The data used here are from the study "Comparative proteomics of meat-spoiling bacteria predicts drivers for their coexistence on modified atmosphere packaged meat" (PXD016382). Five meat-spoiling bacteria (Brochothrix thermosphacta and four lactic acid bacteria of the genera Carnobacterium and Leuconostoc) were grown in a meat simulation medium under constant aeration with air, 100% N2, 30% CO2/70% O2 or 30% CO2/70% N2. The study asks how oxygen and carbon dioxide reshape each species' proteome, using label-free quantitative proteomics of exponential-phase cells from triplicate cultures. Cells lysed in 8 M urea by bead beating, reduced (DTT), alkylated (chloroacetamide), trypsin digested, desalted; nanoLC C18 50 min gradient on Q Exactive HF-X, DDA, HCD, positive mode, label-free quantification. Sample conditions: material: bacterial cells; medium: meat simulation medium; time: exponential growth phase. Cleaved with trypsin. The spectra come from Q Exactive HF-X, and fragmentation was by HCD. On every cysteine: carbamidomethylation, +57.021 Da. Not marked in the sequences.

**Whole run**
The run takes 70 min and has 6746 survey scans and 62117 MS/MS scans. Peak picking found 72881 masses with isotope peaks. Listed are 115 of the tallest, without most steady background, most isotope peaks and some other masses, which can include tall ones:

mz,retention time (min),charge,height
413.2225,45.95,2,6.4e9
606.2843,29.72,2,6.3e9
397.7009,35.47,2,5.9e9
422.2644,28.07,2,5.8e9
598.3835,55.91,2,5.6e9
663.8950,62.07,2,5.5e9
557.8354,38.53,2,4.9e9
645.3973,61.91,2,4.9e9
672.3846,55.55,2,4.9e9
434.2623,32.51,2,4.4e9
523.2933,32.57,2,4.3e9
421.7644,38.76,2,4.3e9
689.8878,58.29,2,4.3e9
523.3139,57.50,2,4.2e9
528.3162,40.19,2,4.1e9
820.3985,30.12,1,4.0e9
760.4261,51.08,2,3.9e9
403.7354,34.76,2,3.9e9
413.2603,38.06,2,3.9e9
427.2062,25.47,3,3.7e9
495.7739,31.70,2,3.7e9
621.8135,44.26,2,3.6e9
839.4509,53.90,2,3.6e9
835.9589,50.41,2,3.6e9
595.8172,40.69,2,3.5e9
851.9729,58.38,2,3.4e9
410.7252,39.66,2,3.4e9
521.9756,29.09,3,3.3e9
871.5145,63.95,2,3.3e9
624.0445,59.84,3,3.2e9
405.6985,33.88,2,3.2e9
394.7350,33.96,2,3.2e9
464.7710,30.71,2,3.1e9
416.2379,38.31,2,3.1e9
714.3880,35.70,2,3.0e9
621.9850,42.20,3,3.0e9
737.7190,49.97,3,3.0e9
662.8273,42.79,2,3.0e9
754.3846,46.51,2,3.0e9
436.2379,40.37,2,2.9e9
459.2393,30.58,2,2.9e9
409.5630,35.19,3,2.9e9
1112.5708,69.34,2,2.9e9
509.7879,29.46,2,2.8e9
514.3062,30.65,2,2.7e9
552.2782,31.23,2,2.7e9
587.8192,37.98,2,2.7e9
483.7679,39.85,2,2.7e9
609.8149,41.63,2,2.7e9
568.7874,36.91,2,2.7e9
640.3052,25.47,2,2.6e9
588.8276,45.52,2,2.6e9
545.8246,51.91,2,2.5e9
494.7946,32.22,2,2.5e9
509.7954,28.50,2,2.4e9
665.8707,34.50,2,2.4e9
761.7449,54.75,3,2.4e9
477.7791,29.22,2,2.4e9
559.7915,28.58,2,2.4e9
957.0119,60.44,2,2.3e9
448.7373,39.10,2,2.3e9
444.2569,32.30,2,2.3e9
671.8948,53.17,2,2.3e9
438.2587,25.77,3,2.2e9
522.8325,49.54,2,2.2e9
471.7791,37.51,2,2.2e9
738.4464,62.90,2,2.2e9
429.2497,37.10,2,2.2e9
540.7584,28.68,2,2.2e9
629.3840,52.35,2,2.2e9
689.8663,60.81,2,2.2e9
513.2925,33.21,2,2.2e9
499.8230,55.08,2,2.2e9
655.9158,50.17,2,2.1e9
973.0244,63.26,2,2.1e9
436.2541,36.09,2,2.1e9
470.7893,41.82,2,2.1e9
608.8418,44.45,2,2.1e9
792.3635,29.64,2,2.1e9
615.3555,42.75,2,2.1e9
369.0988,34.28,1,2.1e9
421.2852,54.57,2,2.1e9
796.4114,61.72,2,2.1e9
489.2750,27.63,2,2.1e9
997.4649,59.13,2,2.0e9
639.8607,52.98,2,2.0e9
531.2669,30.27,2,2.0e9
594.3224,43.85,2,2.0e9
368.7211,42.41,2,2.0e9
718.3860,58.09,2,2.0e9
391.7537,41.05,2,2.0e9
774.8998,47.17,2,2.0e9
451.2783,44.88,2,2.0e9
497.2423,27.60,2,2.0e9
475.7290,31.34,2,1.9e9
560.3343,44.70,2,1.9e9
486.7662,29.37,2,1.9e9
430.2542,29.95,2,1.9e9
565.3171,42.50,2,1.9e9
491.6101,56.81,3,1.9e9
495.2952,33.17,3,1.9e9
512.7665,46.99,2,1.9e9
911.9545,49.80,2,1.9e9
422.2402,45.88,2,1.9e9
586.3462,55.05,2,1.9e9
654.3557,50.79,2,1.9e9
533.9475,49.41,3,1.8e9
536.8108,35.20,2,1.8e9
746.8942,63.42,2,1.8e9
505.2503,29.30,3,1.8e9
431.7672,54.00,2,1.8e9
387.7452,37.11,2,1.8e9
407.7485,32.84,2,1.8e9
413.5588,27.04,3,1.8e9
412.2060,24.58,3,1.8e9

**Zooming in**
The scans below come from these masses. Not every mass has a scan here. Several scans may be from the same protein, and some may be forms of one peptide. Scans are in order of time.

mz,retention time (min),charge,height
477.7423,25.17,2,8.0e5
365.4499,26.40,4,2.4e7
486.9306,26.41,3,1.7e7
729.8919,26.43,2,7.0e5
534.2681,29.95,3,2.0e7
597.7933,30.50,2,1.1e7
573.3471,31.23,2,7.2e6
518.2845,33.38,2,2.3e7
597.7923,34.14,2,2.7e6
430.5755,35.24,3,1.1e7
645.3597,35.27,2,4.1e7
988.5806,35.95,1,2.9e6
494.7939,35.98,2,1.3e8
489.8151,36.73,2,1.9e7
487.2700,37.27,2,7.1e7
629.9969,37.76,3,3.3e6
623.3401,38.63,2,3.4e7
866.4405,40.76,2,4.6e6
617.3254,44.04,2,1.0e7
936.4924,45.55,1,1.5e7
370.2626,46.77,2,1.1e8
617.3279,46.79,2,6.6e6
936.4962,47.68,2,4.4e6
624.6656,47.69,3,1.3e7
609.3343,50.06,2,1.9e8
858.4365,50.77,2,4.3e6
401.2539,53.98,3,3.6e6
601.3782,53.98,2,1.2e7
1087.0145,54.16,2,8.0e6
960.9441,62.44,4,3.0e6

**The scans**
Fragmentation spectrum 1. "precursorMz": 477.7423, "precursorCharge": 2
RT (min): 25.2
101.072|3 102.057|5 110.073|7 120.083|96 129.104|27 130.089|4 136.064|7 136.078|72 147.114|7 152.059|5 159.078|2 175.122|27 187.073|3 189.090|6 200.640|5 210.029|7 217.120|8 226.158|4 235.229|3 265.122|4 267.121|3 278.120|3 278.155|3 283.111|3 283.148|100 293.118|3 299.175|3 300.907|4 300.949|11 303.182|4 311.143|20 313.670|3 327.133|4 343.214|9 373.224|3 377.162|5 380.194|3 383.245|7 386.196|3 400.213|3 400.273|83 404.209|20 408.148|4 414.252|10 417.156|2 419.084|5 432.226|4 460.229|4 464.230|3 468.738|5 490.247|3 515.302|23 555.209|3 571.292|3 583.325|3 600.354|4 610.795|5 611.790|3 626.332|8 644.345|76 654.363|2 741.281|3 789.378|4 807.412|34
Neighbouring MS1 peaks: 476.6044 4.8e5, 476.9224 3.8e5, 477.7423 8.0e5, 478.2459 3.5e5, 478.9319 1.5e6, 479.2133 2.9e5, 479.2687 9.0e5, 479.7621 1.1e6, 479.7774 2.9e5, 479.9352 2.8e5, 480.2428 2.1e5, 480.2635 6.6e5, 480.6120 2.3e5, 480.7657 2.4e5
ID: FYEDPKR
Confidence: confident, 99%
Source protein: Deoxynucleoside kinase (MX635_03970, A0AAW8R714)
Identified fragments: 175.122 -> y1+, 400.273 -> y3+, 515.302 -> y4+, 644.345 -> y5+, 807.412 -> y6+, 404.209 -> y6++, 311.143 -> b2+, 383.245 -> y3-NH3+, 626.332 -> y5-H2O+, 313.670 -> y5-H2O++, 283.148 -> a2+, 468.738 -> prec-H2O++, 226.158 -> int PK, 265.122 -> int YE-CO, 293.118 -> int YE, 408.148 -> int YED, 102.057 -> imm. E, 120.083 -> imm. F, 136.078 -> imm. Y

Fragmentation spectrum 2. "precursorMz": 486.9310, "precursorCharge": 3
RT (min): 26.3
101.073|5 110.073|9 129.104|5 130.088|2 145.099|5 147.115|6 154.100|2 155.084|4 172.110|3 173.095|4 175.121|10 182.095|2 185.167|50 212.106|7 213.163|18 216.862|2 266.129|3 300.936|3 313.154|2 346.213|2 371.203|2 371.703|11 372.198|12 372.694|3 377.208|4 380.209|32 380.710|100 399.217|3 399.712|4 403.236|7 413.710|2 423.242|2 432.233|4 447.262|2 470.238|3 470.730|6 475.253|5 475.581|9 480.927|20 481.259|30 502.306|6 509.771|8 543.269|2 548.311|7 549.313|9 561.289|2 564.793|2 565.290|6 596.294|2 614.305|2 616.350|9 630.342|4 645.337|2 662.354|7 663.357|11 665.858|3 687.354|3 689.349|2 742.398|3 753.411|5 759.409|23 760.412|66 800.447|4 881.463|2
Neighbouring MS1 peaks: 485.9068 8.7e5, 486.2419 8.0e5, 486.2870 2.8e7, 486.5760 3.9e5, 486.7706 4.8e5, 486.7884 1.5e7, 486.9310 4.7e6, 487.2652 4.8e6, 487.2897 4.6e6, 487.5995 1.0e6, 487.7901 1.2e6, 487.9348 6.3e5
ID: QALQHQHNVLDR
Confidence: confident, 99%
Source protein: Deoxynucleoside kinase (MX635_03970, A0AAW8R714)
Identified fragments: 175.121 -> y1+, 403.236 -> y3+, 502.306 -> y4+, 616.350 -> y5+, 753.411 -> y6+, 377.208 -> y6++, 881.463 -> y7+, 509.771 -> y8++, 630.342 -> y10++, 665.858 -> y11++, 432.233 -> y7-H2O++, 564.793 -> y9-H2O++, 565.290 -> y9-NH3++, 182.095 -> b2-H2O+, 423.242 -> b4-H2O+, 561.289 -> b5-NH3+, 689.349 -> b6-NH3+, 413.710 -> b7-NH3++, 470.238 -> b8-H2O++, 470.730 -> b8-NH3++, 101.073 -> a1+, 172.110 -> a2+, 480.927 -> prec-H2O+++, 481.259 -> prec-NH3+++, 110.073 -> imm. H

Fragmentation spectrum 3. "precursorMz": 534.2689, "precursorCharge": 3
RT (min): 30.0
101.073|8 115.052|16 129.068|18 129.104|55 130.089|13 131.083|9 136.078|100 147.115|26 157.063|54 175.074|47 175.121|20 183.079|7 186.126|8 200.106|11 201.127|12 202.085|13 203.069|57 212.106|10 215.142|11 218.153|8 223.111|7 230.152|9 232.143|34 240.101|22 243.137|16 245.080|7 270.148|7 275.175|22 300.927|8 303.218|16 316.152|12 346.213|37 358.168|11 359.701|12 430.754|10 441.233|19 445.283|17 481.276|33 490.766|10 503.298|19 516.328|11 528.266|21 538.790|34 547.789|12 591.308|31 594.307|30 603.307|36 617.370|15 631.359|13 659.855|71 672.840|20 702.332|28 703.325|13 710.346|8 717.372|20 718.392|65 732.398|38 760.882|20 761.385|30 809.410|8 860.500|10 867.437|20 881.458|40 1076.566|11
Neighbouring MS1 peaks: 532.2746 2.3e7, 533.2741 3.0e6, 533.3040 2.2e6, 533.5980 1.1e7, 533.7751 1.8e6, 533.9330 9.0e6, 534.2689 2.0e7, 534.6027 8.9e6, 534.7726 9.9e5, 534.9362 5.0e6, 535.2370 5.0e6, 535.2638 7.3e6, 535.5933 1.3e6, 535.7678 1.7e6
ID: QQYSNVYSQAEKR
Confidence: confident, 99%
Source protein: ATP-dependent protease ATPase subunit HslU (hslU, A0AAW8RD43)
Identified fragments: 175.121 -> y1+, 303.218 -> y2+, 503.298 -> y4+, 631.359 -> y5+, 718.392 -> y6+, 359.701 -> y6++, 881.458 -> y7+, 441.233 -> y7++, 490.766 -> y8++, 547.789 -> y9++, 591.308 -> y10++, 672.840 -> y11++, 1076.566 -> y9-H2O+, 538.790 -> y9-H2O++, 240.101 -> b2-NH3+, 702.332 -> b6-H2O+, 101.073 -> a1+, 528.266 -> prec-H2O+++, 136.078 -> imm. Y

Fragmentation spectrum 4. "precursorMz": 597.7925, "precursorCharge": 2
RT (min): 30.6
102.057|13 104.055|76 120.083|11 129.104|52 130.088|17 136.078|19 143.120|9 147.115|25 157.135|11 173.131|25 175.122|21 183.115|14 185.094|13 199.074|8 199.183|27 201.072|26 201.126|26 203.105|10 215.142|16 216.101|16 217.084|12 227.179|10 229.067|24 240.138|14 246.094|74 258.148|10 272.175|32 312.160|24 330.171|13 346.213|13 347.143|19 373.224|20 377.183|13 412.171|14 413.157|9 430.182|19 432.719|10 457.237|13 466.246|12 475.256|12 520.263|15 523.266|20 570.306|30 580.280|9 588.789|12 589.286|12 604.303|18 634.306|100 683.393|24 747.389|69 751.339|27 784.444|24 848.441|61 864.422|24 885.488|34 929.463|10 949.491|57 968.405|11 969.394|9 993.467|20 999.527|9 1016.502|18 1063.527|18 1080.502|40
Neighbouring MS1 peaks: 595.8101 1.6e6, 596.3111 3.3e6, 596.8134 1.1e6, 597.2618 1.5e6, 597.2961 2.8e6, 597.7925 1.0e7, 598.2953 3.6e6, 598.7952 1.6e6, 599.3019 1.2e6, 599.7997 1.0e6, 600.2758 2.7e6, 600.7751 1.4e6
ID: MNTTINM(ox)TPR
Confidence: confident, 99%
Source protein: ATP-dependent protease ATPase subunit HslU (hslU, A0AAW8RD43)
Identified fragments: 175.122 -> y1+, 272.175 -> y2+, 373.224 -> y3+, 520.263 -> y4+, 634.306 -> y5+, 747.389 -> y6+, 848.441 -> y7+, 949.491 -> y8+, 1063.527 -> y9+, 246.094 -> b2+, 347.143 -> b3+, 570.306 -> y5-CH4SO+, 683.393 -> y6-CH4SO+, 784.444 -> y7-CH4SO+, 885.488 -> y8-CH4SO+, 466.246 -> y8-H2O++, 523.266 -> y9-H2O++, 229.067 -> b2-NH3+, 430.182 -> b4-H2O+, 588.789 -> prec-H2O++, 185.094 -> int TT-H2O, 203.105 -> int TT, 215.142 -> int TI, 216.101 -> int NT, 104.055 -> imm. M, 589.286 -> prec-H2O++ 13C
Looks chimeric with: ISELM(ox)EEAQK (2+, m/z 597.30): 147.115 -> y1+, 201.126 -> b2+, 330.171 -> b3+, 346.213 -> y3+, 475.256 -> y4+, 604.303 -> y5+, 751.339 -> y6+, 864.422 -> y7+, 993.467 -> y8+, 1080.502 -> y9+

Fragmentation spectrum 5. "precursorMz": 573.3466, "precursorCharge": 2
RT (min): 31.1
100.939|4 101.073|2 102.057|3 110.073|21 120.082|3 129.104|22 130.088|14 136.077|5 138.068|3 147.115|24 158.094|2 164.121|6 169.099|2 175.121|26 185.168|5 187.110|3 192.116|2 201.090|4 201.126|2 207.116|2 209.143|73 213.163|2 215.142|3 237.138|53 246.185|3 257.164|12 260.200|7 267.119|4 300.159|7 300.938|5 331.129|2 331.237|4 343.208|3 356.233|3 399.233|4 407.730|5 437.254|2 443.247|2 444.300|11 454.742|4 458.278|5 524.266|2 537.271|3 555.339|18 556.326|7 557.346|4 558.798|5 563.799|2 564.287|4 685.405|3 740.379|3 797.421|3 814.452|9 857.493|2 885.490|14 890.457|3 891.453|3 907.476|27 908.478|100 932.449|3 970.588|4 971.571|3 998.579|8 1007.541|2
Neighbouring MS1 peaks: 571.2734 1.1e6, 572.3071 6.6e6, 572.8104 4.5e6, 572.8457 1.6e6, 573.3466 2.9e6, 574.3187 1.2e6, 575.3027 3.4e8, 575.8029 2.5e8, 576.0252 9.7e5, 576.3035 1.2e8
ID: RTVTVQEAIK picked at isotope +1
Confidence: confident, 99%
Source protein: ATP-dependent protease ATPase subunit HslU (hslU, A0AAW8RD43)
Identified fragments: 147.115 -> y1+, 260.200 -> y2+, 331.237 -> y3+, 458.278 -> b4+, 557.346 -> b5+, 685.405 -> b6+, 343.208 -> b6++, 814.452 -> b7+, 407.730 -> b7++, 885.490 -> b8+, 443.247 -> b8++, 998.579 -> b9+, 129.104 -> y1-H2O+, 130.088 -> y1-NH3+, 797.421 -> b7-NH3+, 857.493 -> a8+, 101.073 -> imm. Q, 102.057 -> imm. E

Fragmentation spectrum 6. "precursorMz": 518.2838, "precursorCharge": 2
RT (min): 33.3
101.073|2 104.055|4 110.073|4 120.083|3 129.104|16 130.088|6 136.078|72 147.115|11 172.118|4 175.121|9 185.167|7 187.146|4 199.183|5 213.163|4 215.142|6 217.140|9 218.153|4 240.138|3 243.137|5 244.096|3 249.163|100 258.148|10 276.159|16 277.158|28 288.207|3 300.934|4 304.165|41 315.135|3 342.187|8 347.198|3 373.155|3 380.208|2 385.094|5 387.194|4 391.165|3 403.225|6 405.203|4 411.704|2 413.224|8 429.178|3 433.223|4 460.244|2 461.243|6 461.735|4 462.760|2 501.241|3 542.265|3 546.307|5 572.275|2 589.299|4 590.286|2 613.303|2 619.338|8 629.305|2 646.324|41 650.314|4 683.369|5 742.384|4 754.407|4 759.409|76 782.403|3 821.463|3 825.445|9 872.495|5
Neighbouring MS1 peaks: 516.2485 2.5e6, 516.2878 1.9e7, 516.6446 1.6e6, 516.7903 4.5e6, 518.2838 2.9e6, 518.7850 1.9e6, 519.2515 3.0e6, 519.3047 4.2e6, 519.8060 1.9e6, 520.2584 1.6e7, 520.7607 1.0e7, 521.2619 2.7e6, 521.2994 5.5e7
ID: YIIGQNEAK
Confidence: confident, 99%
Source protein: ATP-dependent protease ATPase subunit HslU (hslU, A0AAW8RD43)
Identified fragments: 147.115 -> y1+, 218.153 -> y2+, 347.198 -> y3+, 461.243 -> y4+, 589.299 -> y5+, 646.324 -> y6+, 759.409 -> y7+, 380.208 -> y7++, 872.495 -> y8+, 277.158 -> b2+, 129.104 -> y1-H2O+, 130.088 -> y1-NH3+, 572.275 -> y5-NH3+, 742.384 -> y7-NH3+, 249.163 -> a2+, 244.096 -> int NE, 315.135 -> int NEA, 429.178 -> int GQNE, 101.073 -> imm. Q, 136.078 -> imm. Y

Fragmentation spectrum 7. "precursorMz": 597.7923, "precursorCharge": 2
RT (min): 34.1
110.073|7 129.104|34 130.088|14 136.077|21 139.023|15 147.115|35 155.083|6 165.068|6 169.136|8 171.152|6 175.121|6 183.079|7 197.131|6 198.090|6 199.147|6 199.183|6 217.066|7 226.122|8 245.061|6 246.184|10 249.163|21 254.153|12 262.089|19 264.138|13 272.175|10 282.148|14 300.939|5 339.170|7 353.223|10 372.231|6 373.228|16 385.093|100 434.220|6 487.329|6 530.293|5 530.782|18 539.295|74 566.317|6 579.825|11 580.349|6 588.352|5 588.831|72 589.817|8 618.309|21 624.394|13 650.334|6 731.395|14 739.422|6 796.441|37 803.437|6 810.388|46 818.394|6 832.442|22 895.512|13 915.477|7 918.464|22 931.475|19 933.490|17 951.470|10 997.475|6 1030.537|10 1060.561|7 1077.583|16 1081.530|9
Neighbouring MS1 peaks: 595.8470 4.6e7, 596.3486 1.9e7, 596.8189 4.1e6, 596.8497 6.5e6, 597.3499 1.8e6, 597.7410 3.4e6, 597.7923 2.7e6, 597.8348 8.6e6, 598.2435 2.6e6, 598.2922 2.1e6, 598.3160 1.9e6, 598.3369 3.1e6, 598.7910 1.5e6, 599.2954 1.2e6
ID: M(ox)NTTINMTPR
Confidence: fairly confident, 90%
Source protein: ATP-dependent protease ATPase subunit HslU (hslU, A0AAW8RD43)
Identified fragments: 175.121 -> y1+, 272.175 -> y2+, 618.309 -> y5+, 731.395 -> y6+, 832.442 -> y7+, 933.490 -> y8+, 262.089 -> b2+, 915.477 -> y8-H2O+, 198.090 -> b2-CH4SO+, 245.061 -> b2-NH3+

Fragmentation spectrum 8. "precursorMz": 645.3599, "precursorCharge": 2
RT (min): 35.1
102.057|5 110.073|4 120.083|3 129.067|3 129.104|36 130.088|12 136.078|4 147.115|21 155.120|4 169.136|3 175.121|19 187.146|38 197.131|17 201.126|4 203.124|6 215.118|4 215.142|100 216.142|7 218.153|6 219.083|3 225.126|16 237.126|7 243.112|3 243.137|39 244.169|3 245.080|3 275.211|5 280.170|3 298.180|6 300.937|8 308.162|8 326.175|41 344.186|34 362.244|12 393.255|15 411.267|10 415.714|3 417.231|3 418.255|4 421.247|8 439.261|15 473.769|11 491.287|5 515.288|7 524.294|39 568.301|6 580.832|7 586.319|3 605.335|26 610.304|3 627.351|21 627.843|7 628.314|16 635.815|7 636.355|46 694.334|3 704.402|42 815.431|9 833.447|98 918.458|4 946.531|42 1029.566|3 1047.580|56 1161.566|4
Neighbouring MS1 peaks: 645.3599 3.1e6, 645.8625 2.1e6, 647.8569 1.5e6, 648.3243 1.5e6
ID: ELTIEVNESKK
Confidence: confident, 99%
Source protein: ATP-dependent protease ATPase subunit HslU (hslU, A0AAW8RD43)
Identified fragments: 147.115 -> y1+, 275.211 -> y2+, 362.244 -> y3+, 491.287 -> y4+, 605.335 -> y5+, 704.402 -> y6+, 833.447 -> y7+, 417.231 -> y7++, 946.531 -> y8+, 473.769 -> y8++, 1047.580 -> y9+, 524.294 -> y9++, 580.832 -> y10++, 243.137 -> b2+, 344.186 -> b3+, 586.319 -> b5+, 129.104 -> y1-H2O+, 130.088 -> y1-NH3+, 815.431 -> y7-H2O+, 1029.566 -> y9-H2O+, 515.288 -> y9-H2O++, 225.126 -> b2-H2O+, 326.175 -> b3-H2O+, 439.261 -> b4-H2O+, 568.301 -> b5-H2O+, 102.057 -> a1+, 215.142 -> a2+, 636.355 -> prec-H2O++

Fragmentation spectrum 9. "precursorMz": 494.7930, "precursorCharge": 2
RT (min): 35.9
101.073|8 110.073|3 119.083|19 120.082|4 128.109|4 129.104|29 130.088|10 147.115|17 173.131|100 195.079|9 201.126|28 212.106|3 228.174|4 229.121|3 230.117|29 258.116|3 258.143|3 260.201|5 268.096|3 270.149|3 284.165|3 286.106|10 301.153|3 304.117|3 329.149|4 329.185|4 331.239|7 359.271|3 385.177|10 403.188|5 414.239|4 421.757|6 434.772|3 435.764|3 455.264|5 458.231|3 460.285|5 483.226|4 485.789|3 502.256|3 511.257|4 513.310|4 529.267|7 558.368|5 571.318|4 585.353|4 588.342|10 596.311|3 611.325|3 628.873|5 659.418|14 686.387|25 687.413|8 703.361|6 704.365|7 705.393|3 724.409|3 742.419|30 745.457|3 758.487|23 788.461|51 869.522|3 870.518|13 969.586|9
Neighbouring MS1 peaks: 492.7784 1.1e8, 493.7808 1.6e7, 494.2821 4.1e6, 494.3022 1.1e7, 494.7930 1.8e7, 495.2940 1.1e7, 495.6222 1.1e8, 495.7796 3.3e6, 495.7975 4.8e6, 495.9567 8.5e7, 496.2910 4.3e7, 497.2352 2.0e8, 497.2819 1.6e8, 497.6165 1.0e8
ID: TVTVQEAIK
Confidence: confident, 99%
Source protein: ATP-dependent protease ATPase subunit HslU (hslU, A0AAW8RD43)
Identified fragments: 147.115 -> y1+, 260.201 -> y2+, 331.239 -> y3+, 460.285 -> y4+, 588.342 -> y5+, 687.413 -> y6+, 788.461 -> y7+, 201.126 -> b2+, 129.104 -> y1-H2O+, 130.088 -> y1-NH3+, 571.318 -> y5-NH3+, 869.522 -> y8-H2O+, 284.165 -> b3-H2O+, 173.131 -> a2+, 485.789 -> prec-H2O++, 329.149 -> int QEA, 458.231 -> int TVQE, 101.073 -> imm. Q
Looks chimeric with: TQVTAQLVK (2+, m/z 494.30): 230.117 -> b2+, 329.185 -> b3+, 359.271 -> y3+, 558.368 -> y5+, 659.418 -> y6+, 742.419 -> b7+, 758.487 -> y7+

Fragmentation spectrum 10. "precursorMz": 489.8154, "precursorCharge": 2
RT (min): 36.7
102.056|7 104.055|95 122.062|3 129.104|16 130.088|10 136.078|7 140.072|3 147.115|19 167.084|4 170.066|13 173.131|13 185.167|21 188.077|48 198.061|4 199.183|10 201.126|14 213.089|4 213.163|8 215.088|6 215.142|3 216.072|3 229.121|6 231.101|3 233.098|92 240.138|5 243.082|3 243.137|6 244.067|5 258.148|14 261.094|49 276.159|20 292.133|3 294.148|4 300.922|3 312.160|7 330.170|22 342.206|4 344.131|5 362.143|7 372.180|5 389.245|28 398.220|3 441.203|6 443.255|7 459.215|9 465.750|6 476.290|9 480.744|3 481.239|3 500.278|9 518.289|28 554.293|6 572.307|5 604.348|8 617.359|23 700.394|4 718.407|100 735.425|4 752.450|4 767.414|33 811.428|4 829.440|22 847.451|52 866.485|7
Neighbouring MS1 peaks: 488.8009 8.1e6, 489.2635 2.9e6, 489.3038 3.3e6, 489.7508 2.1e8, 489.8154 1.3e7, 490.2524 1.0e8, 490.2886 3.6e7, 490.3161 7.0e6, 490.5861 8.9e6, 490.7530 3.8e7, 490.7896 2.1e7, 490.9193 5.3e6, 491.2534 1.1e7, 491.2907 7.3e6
ID: IIQLIHNK
Confidence: fairly confident, 90%
Source protein: Deoxynucleoside kinase (MX635_03970, A0AAW8R714)
Identified fragments: 147.115 -> y1+, 398.220 -> y3+, 752.450 -> y6+, 130.088 -> y1-NH3+, 735.425 -> y6-NH3+, 199.183 -> a2+

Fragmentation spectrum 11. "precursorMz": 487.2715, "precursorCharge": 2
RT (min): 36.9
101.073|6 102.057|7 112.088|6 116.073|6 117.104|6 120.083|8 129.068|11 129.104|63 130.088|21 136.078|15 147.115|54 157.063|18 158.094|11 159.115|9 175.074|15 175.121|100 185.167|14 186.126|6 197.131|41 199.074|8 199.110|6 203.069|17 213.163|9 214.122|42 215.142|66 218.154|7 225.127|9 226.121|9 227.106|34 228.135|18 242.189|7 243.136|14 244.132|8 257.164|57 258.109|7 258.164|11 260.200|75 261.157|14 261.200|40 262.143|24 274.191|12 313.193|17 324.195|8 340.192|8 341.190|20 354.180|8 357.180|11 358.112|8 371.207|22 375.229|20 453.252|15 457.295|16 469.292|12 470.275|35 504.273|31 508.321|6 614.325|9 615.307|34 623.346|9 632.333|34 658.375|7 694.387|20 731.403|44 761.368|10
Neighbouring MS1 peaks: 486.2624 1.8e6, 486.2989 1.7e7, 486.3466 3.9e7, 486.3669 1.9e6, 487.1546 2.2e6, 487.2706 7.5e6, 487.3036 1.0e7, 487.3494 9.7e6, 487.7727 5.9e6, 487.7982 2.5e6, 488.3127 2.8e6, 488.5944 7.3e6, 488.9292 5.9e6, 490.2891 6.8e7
ID: EIVQELDK
Confidence: confident, 99%
Source protein: ATP-dependent protease ATPase subunit HslU (hslU, A0AAW8RD43)
Identified fragments: 147.115 -> y1+, 262.143 -> y2+, 375.229 -> y3+, 504.273 -> y4+, 632.333 -> y5+, 731.403 -> y6+, 243.136 -> b2+, 129.104 -> y1-H2O+, 130.088 -> y1-NH3+, 244.132 -> y2-H2O+, 614.325 -> y5-H2O+, 615.307 -> y5-NH3+, 225.127 -> b2-H2O+, 324.195 -> b3-H2O+, 694.387 -> b6-H2O+, 102.057 -> a1+, 215.142 -> a2+, 357.180 -> int VQE, 101.073 -> imm. Q

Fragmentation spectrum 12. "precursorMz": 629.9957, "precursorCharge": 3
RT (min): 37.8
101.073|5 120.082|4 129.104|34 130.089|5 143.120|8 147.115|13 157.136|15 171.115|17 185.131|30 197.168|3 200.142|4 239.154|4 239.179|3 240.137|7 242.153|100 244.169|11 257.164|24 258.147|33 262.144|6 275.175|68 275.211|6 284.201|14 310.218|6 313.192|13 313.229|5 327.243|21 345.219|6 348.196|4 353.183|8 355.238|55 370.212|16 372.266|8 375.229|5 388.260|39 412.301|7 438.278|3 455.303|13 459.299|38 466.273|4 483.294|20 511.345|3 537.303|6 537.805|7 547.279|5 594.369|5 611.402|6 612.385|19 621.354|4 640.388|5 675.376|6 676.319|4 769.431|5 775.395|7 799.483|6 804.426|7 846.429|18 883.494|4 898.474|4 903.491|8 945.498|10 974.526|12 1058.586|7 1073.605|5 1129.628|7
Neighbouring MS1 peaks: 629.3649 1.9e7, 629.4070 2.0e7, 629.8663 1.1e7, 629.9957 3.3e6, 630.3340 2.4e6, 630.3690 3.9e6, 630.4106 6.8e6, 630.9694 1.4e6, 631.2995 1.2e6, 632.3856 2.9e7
ID: unknown

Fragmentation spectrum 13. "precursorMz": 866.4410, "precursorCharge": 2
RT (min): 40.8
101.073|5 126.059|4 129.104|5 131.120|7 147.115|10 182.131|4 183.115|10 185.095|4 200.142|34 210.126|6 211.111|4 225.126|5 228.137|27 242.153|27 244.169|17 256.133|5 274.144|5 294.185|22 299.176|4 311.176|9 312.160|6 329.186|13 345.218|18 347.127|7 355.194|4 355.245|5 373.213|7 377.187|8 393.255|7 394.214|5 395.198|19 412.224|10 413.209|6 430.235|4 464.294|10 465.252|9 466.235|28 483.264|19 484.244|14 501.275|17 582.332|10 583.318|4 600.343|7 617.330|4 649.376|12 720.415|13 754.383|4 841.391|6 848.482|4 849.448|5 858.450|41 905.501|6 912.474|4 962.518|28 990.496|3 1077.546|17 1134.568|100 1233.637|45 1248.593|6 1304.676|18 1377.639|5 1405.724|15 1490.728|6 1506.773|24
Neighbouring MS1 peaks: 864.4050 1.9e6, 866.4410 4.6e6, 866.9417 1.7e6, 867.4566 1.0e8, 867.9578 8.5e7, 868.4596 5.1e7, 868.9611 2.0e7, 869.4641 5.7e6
ID: LQLEEEM(ox)QQEITPK
Confidence: fairly confident, 90%
Source protein: ATP-dependent protease ATPase subunit HslU (hslU, A0AAW8RD43)
Identified fragments: 147.115 -> y1+, 244.169 -> y2+, 345.218 -> y3+, 1248.593 -> y10+, 1377.639 -> y11+, 1490.728 -> y12+, 242.153 -> b2+, 129.104 -> y1-H2O+, 225.126 -> b2-NH3+, 101.073 -> imm. Q

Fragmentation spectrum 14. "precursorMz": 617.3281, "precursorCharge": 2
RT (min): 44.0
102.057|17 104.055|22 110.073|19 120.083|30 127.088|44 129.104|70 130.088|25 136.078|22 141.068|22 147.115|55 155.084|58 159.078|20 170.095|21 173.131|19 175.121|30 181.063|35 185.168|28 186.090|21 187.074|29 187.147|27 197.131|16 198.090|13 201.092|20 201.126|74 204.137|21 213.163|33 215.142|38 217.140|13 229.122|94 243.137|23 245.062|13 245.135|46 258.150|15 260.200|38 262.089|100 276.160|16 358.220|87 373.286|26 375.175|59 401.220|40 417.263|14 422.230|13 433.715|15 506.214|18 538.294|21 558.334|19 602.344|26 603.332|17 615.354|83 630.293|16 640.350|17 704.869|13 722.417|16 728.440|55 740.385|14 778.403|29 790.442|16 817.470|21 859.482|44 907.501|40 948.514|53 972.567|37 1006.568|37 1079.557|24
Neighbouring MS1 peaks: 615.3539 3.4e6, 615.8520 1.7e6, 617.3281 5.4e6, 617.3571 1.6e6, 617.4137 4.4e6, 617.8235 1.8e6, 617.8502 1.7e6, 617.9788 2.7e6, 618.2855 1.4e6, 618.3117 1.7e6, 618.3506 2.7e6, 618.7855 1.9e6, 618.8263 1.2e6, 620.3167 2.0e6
ID: NM(ox)LMIGPTGVGK
Confidence: confident, 99%
Source protein: ATP-dependent protease ATPase subunit HslU (hslU, A0AAW8RD43)
Identified fragments: 147.115 -> y1+, 204.137 -> y2+, 558.334 -> y6+, 615.354 -> y7+, 728.440 -> y8+, 859.482 -> y9+, 972.567 -> y10+, 262.089 -> b2+, 375.175 -> b3+, 506.214 -> b4+, 129.104 -> y1-H2O+, 130.088 -> y1-NH3+, 198.090 -> b2-CH4SO+, 245.062 -> b2-NH3+, 258.150 -> int TGV, 358.220 -> int LMI, 104.055 -> imm. M
Looks chimeric with: VEVGQAIYVEK (2+, m/z 617.85): 229.122 -> b2+, 276.160 -> y2+, 538.294 -> y4+, 722.417 -> y6+, 907.501 -> y8+, 1006.568 -> y9+

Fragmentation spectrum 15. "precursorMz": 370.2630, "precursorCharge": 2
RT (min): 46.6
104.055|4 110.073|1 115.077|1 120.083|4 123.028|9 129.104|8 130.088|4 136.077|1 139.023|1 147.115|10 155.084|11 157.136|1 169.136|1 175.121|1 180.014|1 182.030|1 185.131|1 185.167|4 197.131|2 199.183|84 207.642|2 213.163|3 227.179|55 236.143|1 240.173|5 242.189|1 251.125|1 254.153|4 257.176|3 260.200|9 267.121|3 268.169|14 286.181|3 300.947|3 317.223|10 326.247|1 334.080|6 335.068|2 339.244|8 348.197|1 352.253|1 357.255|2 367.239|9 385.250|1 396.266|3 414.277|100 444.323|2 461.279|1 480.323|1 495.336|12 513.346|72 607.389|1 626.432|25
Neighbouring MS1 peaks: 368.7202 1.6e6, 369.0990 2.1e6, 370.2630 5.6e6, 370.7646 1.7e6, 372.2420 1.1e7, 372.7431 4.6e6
ID: LLVPGIK
Confidence: confident, 99%
Source protein: ATP-dependent protease ATPase subunit HslU (hslU, A0AAW8RD43)
Identified fragments: 147.115 -> y1+, 260.200 -> y2+, 317.223 -> y3+, 414.277 -> y4+, 207.642 -> y4++, 513.346 -> y5+, 257.176 -> y5++, 626.432 -> y6+, 227.179 -> b2+, 326.247 -> b3+, 480.323 -> b5+, 129.104 -> y1-H2O+, 130.088 -> y1-NH3+, 242.189 -> y2-H2O+, 396.266 -> y4-H2O+, 199.183 -> a2+, 155.084 -> int PG, 169.136 -> int VP-CO, 185.167 -> int LV-CO, 197.131 -> int VP, 213.163 -> int LV, 254.153 -> int VPG, 268.169 -> int PGI, 367.239 -> int LVPG

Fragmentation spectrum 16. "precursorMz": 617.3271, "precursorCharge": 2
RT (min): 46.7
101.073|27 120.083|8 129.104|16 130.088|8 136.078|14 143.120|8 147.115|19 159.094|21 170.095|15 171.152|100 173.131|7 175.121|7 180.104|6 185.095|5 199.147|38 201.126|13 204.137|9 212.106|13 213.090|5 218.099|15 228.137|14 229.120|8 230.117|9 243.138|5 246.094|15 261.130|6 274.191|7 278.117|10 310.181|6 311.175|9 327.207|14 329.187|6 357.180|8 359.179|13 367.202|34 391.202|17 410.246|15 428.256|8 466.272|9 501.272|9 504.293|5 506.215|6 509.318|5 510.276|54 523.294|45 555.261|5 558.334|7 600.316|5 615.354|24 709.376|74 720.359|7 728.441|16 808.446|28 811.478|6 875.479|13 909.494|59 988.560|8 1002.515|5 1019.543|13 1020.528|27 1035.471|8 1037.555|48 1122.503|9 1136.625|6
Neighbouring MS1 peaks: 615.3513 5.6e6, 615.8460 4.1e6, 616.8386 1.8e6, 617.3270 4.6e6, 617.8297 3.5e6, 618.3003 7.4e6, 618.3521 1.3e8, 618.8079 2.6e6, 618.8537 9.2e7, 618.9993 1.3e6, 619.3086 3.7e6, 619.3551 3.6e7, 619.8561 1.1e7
The same precursor as scan 14, but 3 min later. A modification may sit on another residue here, which would move the fragments between the two sites. Shared peaks include scan 14's b4+, y1+, y2+, y6+, y7+ and y8+.
ID: NMLM(ox)IGPTGVGK
Confidence: fairly confident, 90%
Source protein: ATP-dependent protease ATPase subunit HslU (hslU, A0AAW8RD43)
Identified fragments: 147.115 -> y1+, 204.137 -> y2+, 558.334 -> y6+, 615.354 -> y7+, 728.441 -> y8+, 875.479 -> y9+, 988.560 -> y10+, 246.094 -> b2+, 359.179 -> b3+, 506.215 -> b4+, 129.104 -> y1-H2O+, 130.088 -> y1-NH3+, 811.478 -> y9-CH4SO+, 709.376 -> b7-CH4SO+, 218.099 -> a2+

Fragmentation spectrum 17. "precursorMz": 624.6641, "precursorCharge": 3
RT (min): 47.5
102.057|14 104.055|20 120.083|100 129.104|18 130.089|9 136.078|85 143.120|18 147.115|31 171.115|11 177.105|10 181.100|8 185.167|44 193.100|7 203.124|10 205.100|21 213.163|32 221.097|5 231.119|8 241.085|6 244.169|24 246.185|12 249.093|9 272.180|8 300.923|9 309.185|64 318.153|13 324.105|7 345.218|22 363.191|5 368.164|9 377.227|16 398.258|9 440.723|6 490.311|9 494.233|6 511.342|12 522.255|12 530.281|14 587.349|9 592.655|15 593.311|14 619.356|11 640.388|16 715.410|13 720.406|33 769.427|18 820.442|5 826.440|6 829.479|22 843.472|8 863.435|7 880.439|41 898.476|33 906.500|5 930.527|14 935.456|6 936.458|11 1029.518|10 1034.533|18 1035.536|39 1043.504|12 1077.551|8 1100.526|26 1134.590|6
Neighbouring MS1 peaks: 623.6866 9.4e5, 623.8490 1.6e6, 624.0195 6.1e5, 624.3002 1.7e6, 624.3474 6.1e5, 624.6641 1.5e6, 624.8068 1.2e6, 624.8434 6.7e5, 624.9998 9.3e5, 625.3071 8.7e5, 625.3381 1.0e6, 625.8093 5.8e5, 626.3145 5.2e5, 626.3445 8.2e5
Against scan 13, the neutral mass is about 140.10 Da heavier. Shared peaks include that scan's y1+, y2+ and y3+.
ID: RLQLEEEMQQEITPK
Confidence: confident, 99%
Source protein: ATP-dependent protease ATPase subunit HslU (hslU, A0AAW8RD43)
Identified fragments: 147.115 -> y1+, 244.169 -> y2+, 345.218 -> y3+, 587.349 -> y5+, 715.410 -> y6+, 843.472 -> y7+, 398.258 -> b3+, 511.342 -> b4+, 640.388 -> b5+, 769.427 -> b6+, 898.476 -> b7+, 1029.518 -> b8+, 863.435 -> b14++, 129.104 -> y1-H2O+, 130.089 -> y1-NH3+, 826.440 -> y7-NH3+, 102.057 -> imm. E, 104.055 -> imm. M
Looks chimeric with: FGYCTEIMVK (2+, m/z 624.30): 205.100 -> b2+, 246.185 -> y2+, 368.164 -> b3+, 377.227 -> y3+, 490.311 -> y4+, 619.356 -> y5+, 720.406 -> y6+, 880.439 -> y7+, 1043.504 -> y8+, 1100.526 -> y9+

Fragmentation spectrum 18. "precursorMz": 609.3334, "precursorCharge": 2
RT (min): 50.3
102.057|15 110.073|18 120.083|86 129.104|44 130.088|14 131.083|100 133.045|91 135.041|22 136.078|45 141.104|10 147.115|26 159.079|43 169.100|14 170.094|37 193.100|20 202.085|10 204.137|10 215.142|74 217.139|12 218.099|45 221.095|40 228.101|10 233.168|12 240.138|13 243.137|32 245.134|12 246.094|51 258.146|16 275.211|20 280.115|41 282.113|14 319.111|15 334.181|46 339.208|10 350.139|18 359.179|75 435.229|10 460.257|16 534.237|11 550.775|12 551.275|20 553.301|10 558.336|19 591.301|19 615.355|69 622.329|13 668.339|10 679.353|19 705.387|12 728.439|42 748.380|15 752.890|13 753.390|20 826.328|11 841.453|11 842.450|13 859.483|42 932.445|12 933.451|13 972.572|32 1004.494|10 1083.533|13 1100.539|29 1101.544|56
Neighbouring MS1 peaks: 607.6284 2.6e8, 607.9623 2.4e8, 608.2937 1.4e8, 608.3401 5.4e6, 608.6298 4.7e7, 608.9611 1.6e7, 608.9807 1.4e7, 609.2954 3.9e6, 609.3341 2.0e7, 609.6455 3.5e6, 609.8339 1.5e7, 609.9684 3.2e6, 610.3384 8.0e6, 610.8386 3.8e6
Compared with scan 16, this peptide measures about 15.99 Da lighter. Shared peaks include scan 16's b2+, b3+, y1+, y2+, y6+, y7+ and y8+. Moved by the same mass: that scan's y9+ to 859.483, y10+ to 972.572.
ID: NMLMIGPTGVGK
Confidence: confident, 99%
Source protein: ATP-dependent protease ATPase subunit HslU (hslU, A0AAW8RD43)
Identified fragments: 147.115 -> y1+, 204.137 -> y2+, 558.336 -> y6+, 615.355 -> y7+, 728.439 -> y8+, 859.483 -> y9+, 972.572 -> y10+, 246.094 -> b2+, 359.179 -> b3+, 129.104 -> y1-H2O+, 130.088 -> y1-NH3+, 842.450 -> y9-NH3+, 218.099 -> a2+, 240.138 -> int TGV-H2O, 258.146 -> int TGV

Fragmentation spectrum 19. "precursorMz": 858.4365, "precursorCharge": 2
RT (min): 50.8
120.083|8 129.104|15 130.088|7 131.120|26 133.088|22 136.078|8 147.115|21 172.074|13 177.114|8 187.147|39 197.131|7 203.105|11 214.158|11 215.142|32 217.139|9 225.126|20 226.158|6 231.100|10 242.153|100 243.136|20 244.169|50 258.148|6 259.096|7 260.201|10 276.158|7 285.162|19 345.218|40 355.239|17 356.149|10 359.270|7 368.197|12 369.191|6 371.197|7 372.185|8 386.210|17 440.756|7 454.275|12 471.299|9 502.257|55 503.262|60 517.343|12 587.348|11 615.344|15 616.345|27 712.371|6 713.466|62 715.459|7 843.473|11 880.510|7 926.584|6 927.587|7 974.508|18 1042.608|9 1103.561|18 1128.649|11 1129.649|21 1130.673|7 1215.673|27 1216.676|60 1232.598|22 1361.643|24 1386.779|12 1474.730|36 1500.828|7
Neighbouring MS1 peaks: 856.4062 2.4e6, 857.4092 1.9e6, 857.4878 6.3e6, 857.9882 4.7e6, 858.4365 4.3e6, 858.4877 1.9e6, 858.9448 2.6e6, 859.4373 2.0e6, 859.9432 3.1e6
Relative to scan 13, the neutral mass is about 16.01 Da lighter. Recurring here: scan 13's b2+, y1+, y2+ and y3+. Moved by the same mass: scan 13's y10+ to 1232.598, y11+ to 1361.643, y12+ to 1474.730.
ID: LQLEEEMQQEITPK
Confidence: fairly confident, 90%
Source protein: ATP-dependent protease ATPase subunit HslU (hslU, A0AAW8RD43)
Identified fragments: 147.115 -> y1+, 244.169 -> y2+, 345.218 -> y3+, 587.348 -> y5+, 843.473 -> y7+, 974.508 -> y8+, 1103.561 -> y9+, 1232.598 -> y10+, 1361.643 -> y11+, 1474.730 -> y12+, 242.153 -> b2+, 355.239 -> b3+, 129.104 -> y1-H2O+, 130.088 -> y1-NH3+, 226.158 -> y2-H2O+, 225.126 -> b2-NH3+, 214.158 -> a2+, 371.197 -> int QLE

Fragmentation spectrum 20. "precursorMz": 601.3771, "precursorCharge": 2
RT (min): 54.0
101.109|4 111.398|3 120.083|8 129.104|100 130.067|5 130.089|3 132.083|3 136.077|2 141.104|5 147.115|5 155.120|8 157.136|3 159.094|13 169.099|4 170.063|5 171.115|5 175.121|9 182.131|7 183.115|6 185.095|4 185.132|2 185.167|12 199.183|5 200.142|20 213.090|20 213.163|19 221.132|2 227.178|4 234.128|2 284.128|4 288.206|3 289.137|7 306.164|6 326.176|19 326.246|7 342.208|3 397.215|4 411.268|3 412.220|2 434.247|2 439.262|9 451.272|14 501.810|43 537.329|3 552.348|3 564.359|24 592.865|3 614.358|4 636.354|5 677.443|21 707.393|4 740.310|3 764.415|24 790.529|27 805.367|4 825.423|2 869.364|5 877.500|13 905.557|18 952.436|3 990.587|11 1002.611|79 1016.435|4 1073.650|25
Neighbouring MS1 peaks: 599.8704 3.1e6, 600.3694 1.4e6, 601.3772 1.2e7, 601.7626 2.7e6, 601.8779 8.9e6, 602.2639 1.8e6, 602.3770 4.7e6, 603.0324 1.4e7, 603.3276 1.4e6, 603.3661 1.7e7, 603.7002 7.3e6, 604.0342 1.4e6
ID: KAPDLLIYLR
Confidence: confident, 99%
Source protein: Deoxynucleoside kinase (MX635_03970, A0AAW8R714)
Identified fragments: 175.121 -> y1+, 288.206 -> y2+, 451.272 -> y3+, 564.359 -> y4+, 677.443 -> y5+, 790.529 -> y6+, 905.557 -> y7+, 1002.611 -> y8+, 501.810 -> y8++, 1073.650 -> y9+, 537.329 -> y9++, 200.142 -> b2+, 434.247 -> y3-NH3+, 182.131 -> b2-H2O+, 183.115 -> b2-NH3+, 101.109 -> a1+, 592.865 -> prec-NH3++, 141.104 -> int AP-CO, 169.099 -> int AP, 185.095 -> int PD-CO, 199.183 -> int LL-CO, 213.090 -> int PD, 227.178 -> int LL, 284.128 -> int APD, 326.176 -> int PDL, 342.208 -> int DLL, 397.215 -> int APDL, 439.262 -> int PDLL, 552.348 -> int PDLLI, 136.077 -> imm. Y
Looks chimeric with: IVILGAGYAGLR (2+, m/z 601.88): 213.163 -> b2+, 326.246 -> b3+, 636.354 -> y6+, 707.393 -> y7+, 764.415 -> y8+, 877.500 -> y9+, 990.587 -> y10+

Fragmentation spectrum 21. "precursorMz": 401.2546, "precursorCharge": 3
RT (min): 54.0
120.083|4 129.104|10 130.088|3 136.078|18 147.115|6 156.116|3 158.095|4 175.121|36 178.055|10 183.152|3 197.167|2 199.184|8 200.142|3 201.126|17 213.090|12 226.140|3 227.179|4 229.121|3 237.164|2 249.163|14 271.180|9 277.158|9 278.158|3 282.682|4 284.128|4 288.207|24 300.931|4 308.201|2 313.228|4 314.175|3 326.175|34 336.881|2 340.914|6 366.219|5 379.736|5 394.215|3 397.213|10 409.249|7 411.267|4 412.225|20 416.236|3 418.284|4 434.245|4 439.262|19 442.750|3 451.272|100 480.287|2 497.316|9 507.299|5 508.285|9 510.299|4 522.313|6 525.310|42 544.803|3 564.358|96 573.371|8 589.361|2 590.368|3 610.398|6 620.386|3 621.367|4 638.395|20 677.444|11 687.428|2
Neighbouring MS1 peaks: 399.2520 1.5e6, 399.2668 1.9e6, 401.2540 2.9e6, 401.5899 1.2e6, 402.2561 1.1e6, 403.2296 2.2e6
The same neutral mass as scan 20, at another charge and at about the same time. Recurring here: scan 20's b2+, y1+, y2+, y3+, y4+ and y5+.
ID: KAPDLLIYLR
Confidence: confident, 99%
Source protein: Deoxynucleoside kinase (MX635_03970, A0AAW8R714)
Identified fragments: 175.121 -> y1+, 288.207 -> y2+, 451.272 -> y3+, 226.140 -> y3++, 564.358 -> y4+, 282.682 -> y4++, 677.444 -> y5+, 200.142 -> b2+, 412.225 -> b4+, 525.310 -> b5+, 638.395 -> b6+, 158.095 -> y1-NH3+, 271.180 -> y2-NH3+, 434.245 -> y3-NH3+, 394.215 -> b4-H2O+, 507.299 -> b5-H2O+, 508.285 -> b5-NH3+, 620.386 -> b6-H2O+, 621.367 -> b6-NH3+, 497.316 -> a5+, 610.398 -> a6+, 199.184 -> int LL-CO, 201.126 -> int DL-CO, 213.090 -> int PD, 227.179 -> int LL, 229.121 -> int DL, 249.163 -> int IY-CO, 277.158 -> int IY, 284.128 -> int APD, 326.175 -> int PDL, 397.213 -> int APDL, 439.262 -> int PDLL, 136.078 -> imm. Y

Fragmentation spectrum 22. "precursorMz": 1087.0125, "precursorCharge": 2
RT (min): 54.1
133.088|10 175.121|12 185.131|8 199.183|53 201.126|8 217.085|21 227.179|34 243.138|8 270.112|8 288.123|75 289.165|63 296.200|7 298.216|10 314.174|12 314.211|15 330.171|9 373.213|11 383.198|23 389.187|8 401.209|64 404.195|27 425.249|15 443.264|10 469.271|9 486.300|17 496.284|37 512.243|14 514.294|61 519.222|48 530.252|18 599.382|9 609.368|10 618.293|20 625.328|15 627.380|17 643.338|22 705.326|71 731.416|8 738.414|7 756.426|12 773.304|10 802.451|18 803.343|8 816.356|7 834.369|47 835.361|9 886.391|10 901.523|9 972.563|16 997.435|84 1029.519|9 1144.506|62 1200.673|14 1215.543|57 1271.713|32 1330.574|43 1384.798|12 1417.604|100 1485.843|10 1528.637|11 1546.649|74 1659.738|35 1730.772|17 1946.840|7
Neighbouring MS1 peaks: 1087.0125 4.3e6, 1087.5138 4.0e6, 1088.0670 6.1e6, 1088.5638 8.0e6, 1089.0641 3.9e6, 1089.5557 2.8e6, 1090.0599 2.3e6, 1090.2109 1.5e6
ID: LISEALESDAFYESVDDNR
Confidence: confident, 99%
Source protein: Deoxynucleoside kinase (MX635_03970, A0AAW8R714)
Identified fragments: 175.121 -> y1+, 289.165 -> y2+, 404.195 -> y3+, 519.222 -> y4+, 618.293 -> y5+, 705.326 -> y6+, 834.369 -> y7+, 997.435 -> y8+, 1144.506 -> y9+, 1215.543 -> y10+, 1330.574 -> y11+, 1417.604 -> y12+, 1546.649 -> y13+, 1659.738 -> y14+, 1730.772 -> y15+, 1946.840 -> y17+, 227.179 -> b2+, 314.211 -> b3+, 514.294 -> b5+, 627.380 -> b6+, 756.426 -> b7+, 1029.519 -> b10+, 816.356 -> y7-H2O+, 1528.637 -> y13-H2O+, 296.200 -> b3-H2O+, 425.249 -> b4-H2O+, 496.284 -> b5-H2O+, 609.368 -> b6-H2O+, 738.414 -> b7-H2O+, 199.183 -> a2+, 486.300 -> a5+, 599.382 -> a6+, 185.131 -> int AL, 201.126 -> int IS, 217.085 -> int SE, 243.138 -> int LE, 270.112 -> int SEA-H2O, 288.123 -> int SEA, 314.174 -> int EAL, 330.171 -> int ISE, 401.209 -> int ISEA

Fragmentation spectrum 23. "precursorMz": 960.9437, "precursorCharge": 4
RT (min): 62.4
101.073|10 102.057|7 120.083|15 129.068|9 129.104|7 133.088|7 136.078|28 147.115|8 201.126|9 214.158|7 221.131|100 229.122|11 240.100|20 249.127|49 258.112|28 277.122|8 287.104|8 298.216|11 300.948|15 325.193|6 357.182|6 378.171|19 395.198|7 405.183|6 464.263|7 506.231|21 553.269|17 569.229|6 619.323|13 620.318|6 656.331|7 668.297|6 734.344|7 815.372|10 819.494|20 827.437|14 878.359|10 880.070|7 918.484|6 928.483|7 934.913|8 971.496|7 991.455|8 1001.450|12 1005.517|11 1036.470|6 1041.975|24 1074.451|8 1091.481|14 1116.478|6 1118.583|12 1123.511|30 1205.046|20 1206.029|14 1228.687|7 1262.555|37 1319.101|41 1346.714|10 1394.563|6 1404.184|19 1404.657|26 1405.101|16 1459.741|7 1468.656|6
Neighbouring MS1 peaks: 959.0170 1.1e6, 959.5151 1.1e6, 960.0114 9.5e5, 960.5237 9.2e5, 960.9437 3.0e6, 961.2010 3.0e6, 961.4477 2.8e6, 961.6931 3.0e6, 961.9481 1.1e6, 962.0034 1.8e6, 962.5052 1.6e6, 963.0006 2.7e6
ID: TFEQIDGNEGLLDYYTLLHSHYDDWFDQYDK
Confidence: confident, 99%
Source protein: a variant or close relative of Deoxynucleoside kinase (MX635_03970, A0AAW8R714)
Identified fragments: 147.115 -> y1+, 553.269 -> y4+, 668.297 -> y5+, 815.372 -> y6+, 1001.450 -> y7+, 1116.478 -> y8+, 1394.563 -> y10+, 878.359 -> y13++, 934.913 -> y14++, 991.455 -> y15++, 1041.975 -> y16++, 1123.511 -> y17++, 1205.046 -> y18++, 1262.555 -> y19++, 1319.101 -> y20++, 1036.470 -> y25+++, 249.127 -> b2+, 378.171 -> b3+, 506.231 -> b4+, 619.323 -> b5+, 734.344 -> b6+, 1091.481 -> b10+, 129.104 -> y1-H2O+, 1074.451 -> b10-NH3+, 221.131 -> a2+, 201.126 -> int ID-CO, 229.122 -> int ID, 240.100 -> int EQ-H2O, 258.112 -> int EQ, 277.122 -> int FE, 287.104 -> int DGN, 357.182 -> int QID, 405.183 -> int FEQ, 101.073 -> imm. Q, 102.057 -> imm. E, 120.083 -> imm. F, 136.078 -> imm. Y

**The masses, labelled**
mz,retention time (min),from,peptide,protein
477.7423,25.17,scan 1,FYEDPKR,Deoxynucleoside kinase (A0AAW8R714)
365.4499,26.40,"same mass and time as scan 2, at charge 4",QALQHQHNVLDR,Deoxynucleoside kinase (A0AAW8R714)
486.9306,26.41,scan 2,QALQHQHNVLDR,Deoxynucleoside kinase (A0AAW8R714)
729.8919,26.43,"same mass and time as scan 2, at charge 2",QALQHQHNVLDR,Deoxynucleoside kinase (A0AAW8R714)
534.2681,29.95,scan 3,QQYSNVYSQAEKR,hslU
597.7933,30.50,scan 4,MNTTINM(ox)TPR,hslU
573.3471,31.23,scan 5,RTVTVQEAIK picked at isotope +1,hslU
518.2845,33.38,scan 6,YIIGQNEAK,hslU
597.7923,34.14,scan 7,M(ox)NTTINMTPR,hslU
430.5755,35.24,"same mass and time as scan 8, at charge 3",ELTIEVNESKK,hslU
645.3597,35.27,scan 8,ELTIEVNESKK,hslU
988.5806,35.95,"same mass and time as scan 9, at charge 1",TVTVQEAIK,hslU
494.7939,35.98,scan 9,TVTVQEAIK,hslU
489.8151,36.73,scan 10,IIQLIHNK,Deoxynucleoside kinase (A0AAW8R714)
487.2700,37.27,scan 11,EIVQELDK,hslU
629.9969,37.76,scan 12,unknown,-
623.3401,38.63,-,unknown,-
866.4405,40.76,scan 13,LQLEEEM(ox)QQEITPK,hslU
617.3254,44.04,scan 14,NM(ox)LMIGPTGVGK,hslU
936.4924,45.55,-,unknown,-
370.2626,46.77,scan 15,LLVPGIK,hslU
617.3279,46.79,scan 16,NMLM(ox)IGPTGVGK,hslU
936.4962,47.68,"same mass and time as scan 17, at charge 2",RLQLEEEMQQEITPK,hslU
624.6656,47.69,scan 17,RLQLEEEMQQEITPK,hslU
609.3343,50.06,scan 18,NMLMIGPTGVGK,hslU
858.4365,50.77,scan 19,LQLEEEMQQEITPK,hslU
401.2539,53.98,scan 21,KAPDLLIYLR,Deoxynucleoside kinase (A0AAW8R714)
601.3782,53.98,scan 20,KAPDLLIYLR,Deoxynucleoside kinase (A0AAW8R714)
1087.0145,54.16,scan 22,LISEALESDAFYESVDDNR,Deoxynucleoside kinase (A0AAW8R714)
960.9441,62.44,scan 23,TFEQIDGNEGLLDYYTLLHSHYDDWFDQYDK,a variant or close relative of Deoxynucleoside kinase (A0AAW8R714)

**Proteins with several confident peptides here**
- Scans 1, 2, 10, 20, 21, 22 and 23: 6 peptides of Deoxynucleoside kinase (MX635_03970, A0AAW8R714) or of its close relatives.
- Scans 3, 4, 5, 6, 7, 8, 9, 11, 13, 14, 15, 16, 17, 18 and 19: 11 peptides of ATP-dependent protease ATPase subunit HslU (hslU, A0AAW8RD43). These scans cover residues 1-27, 40-66, 117-129, 137-143, 202-212 and 244-253 of its 472 residues.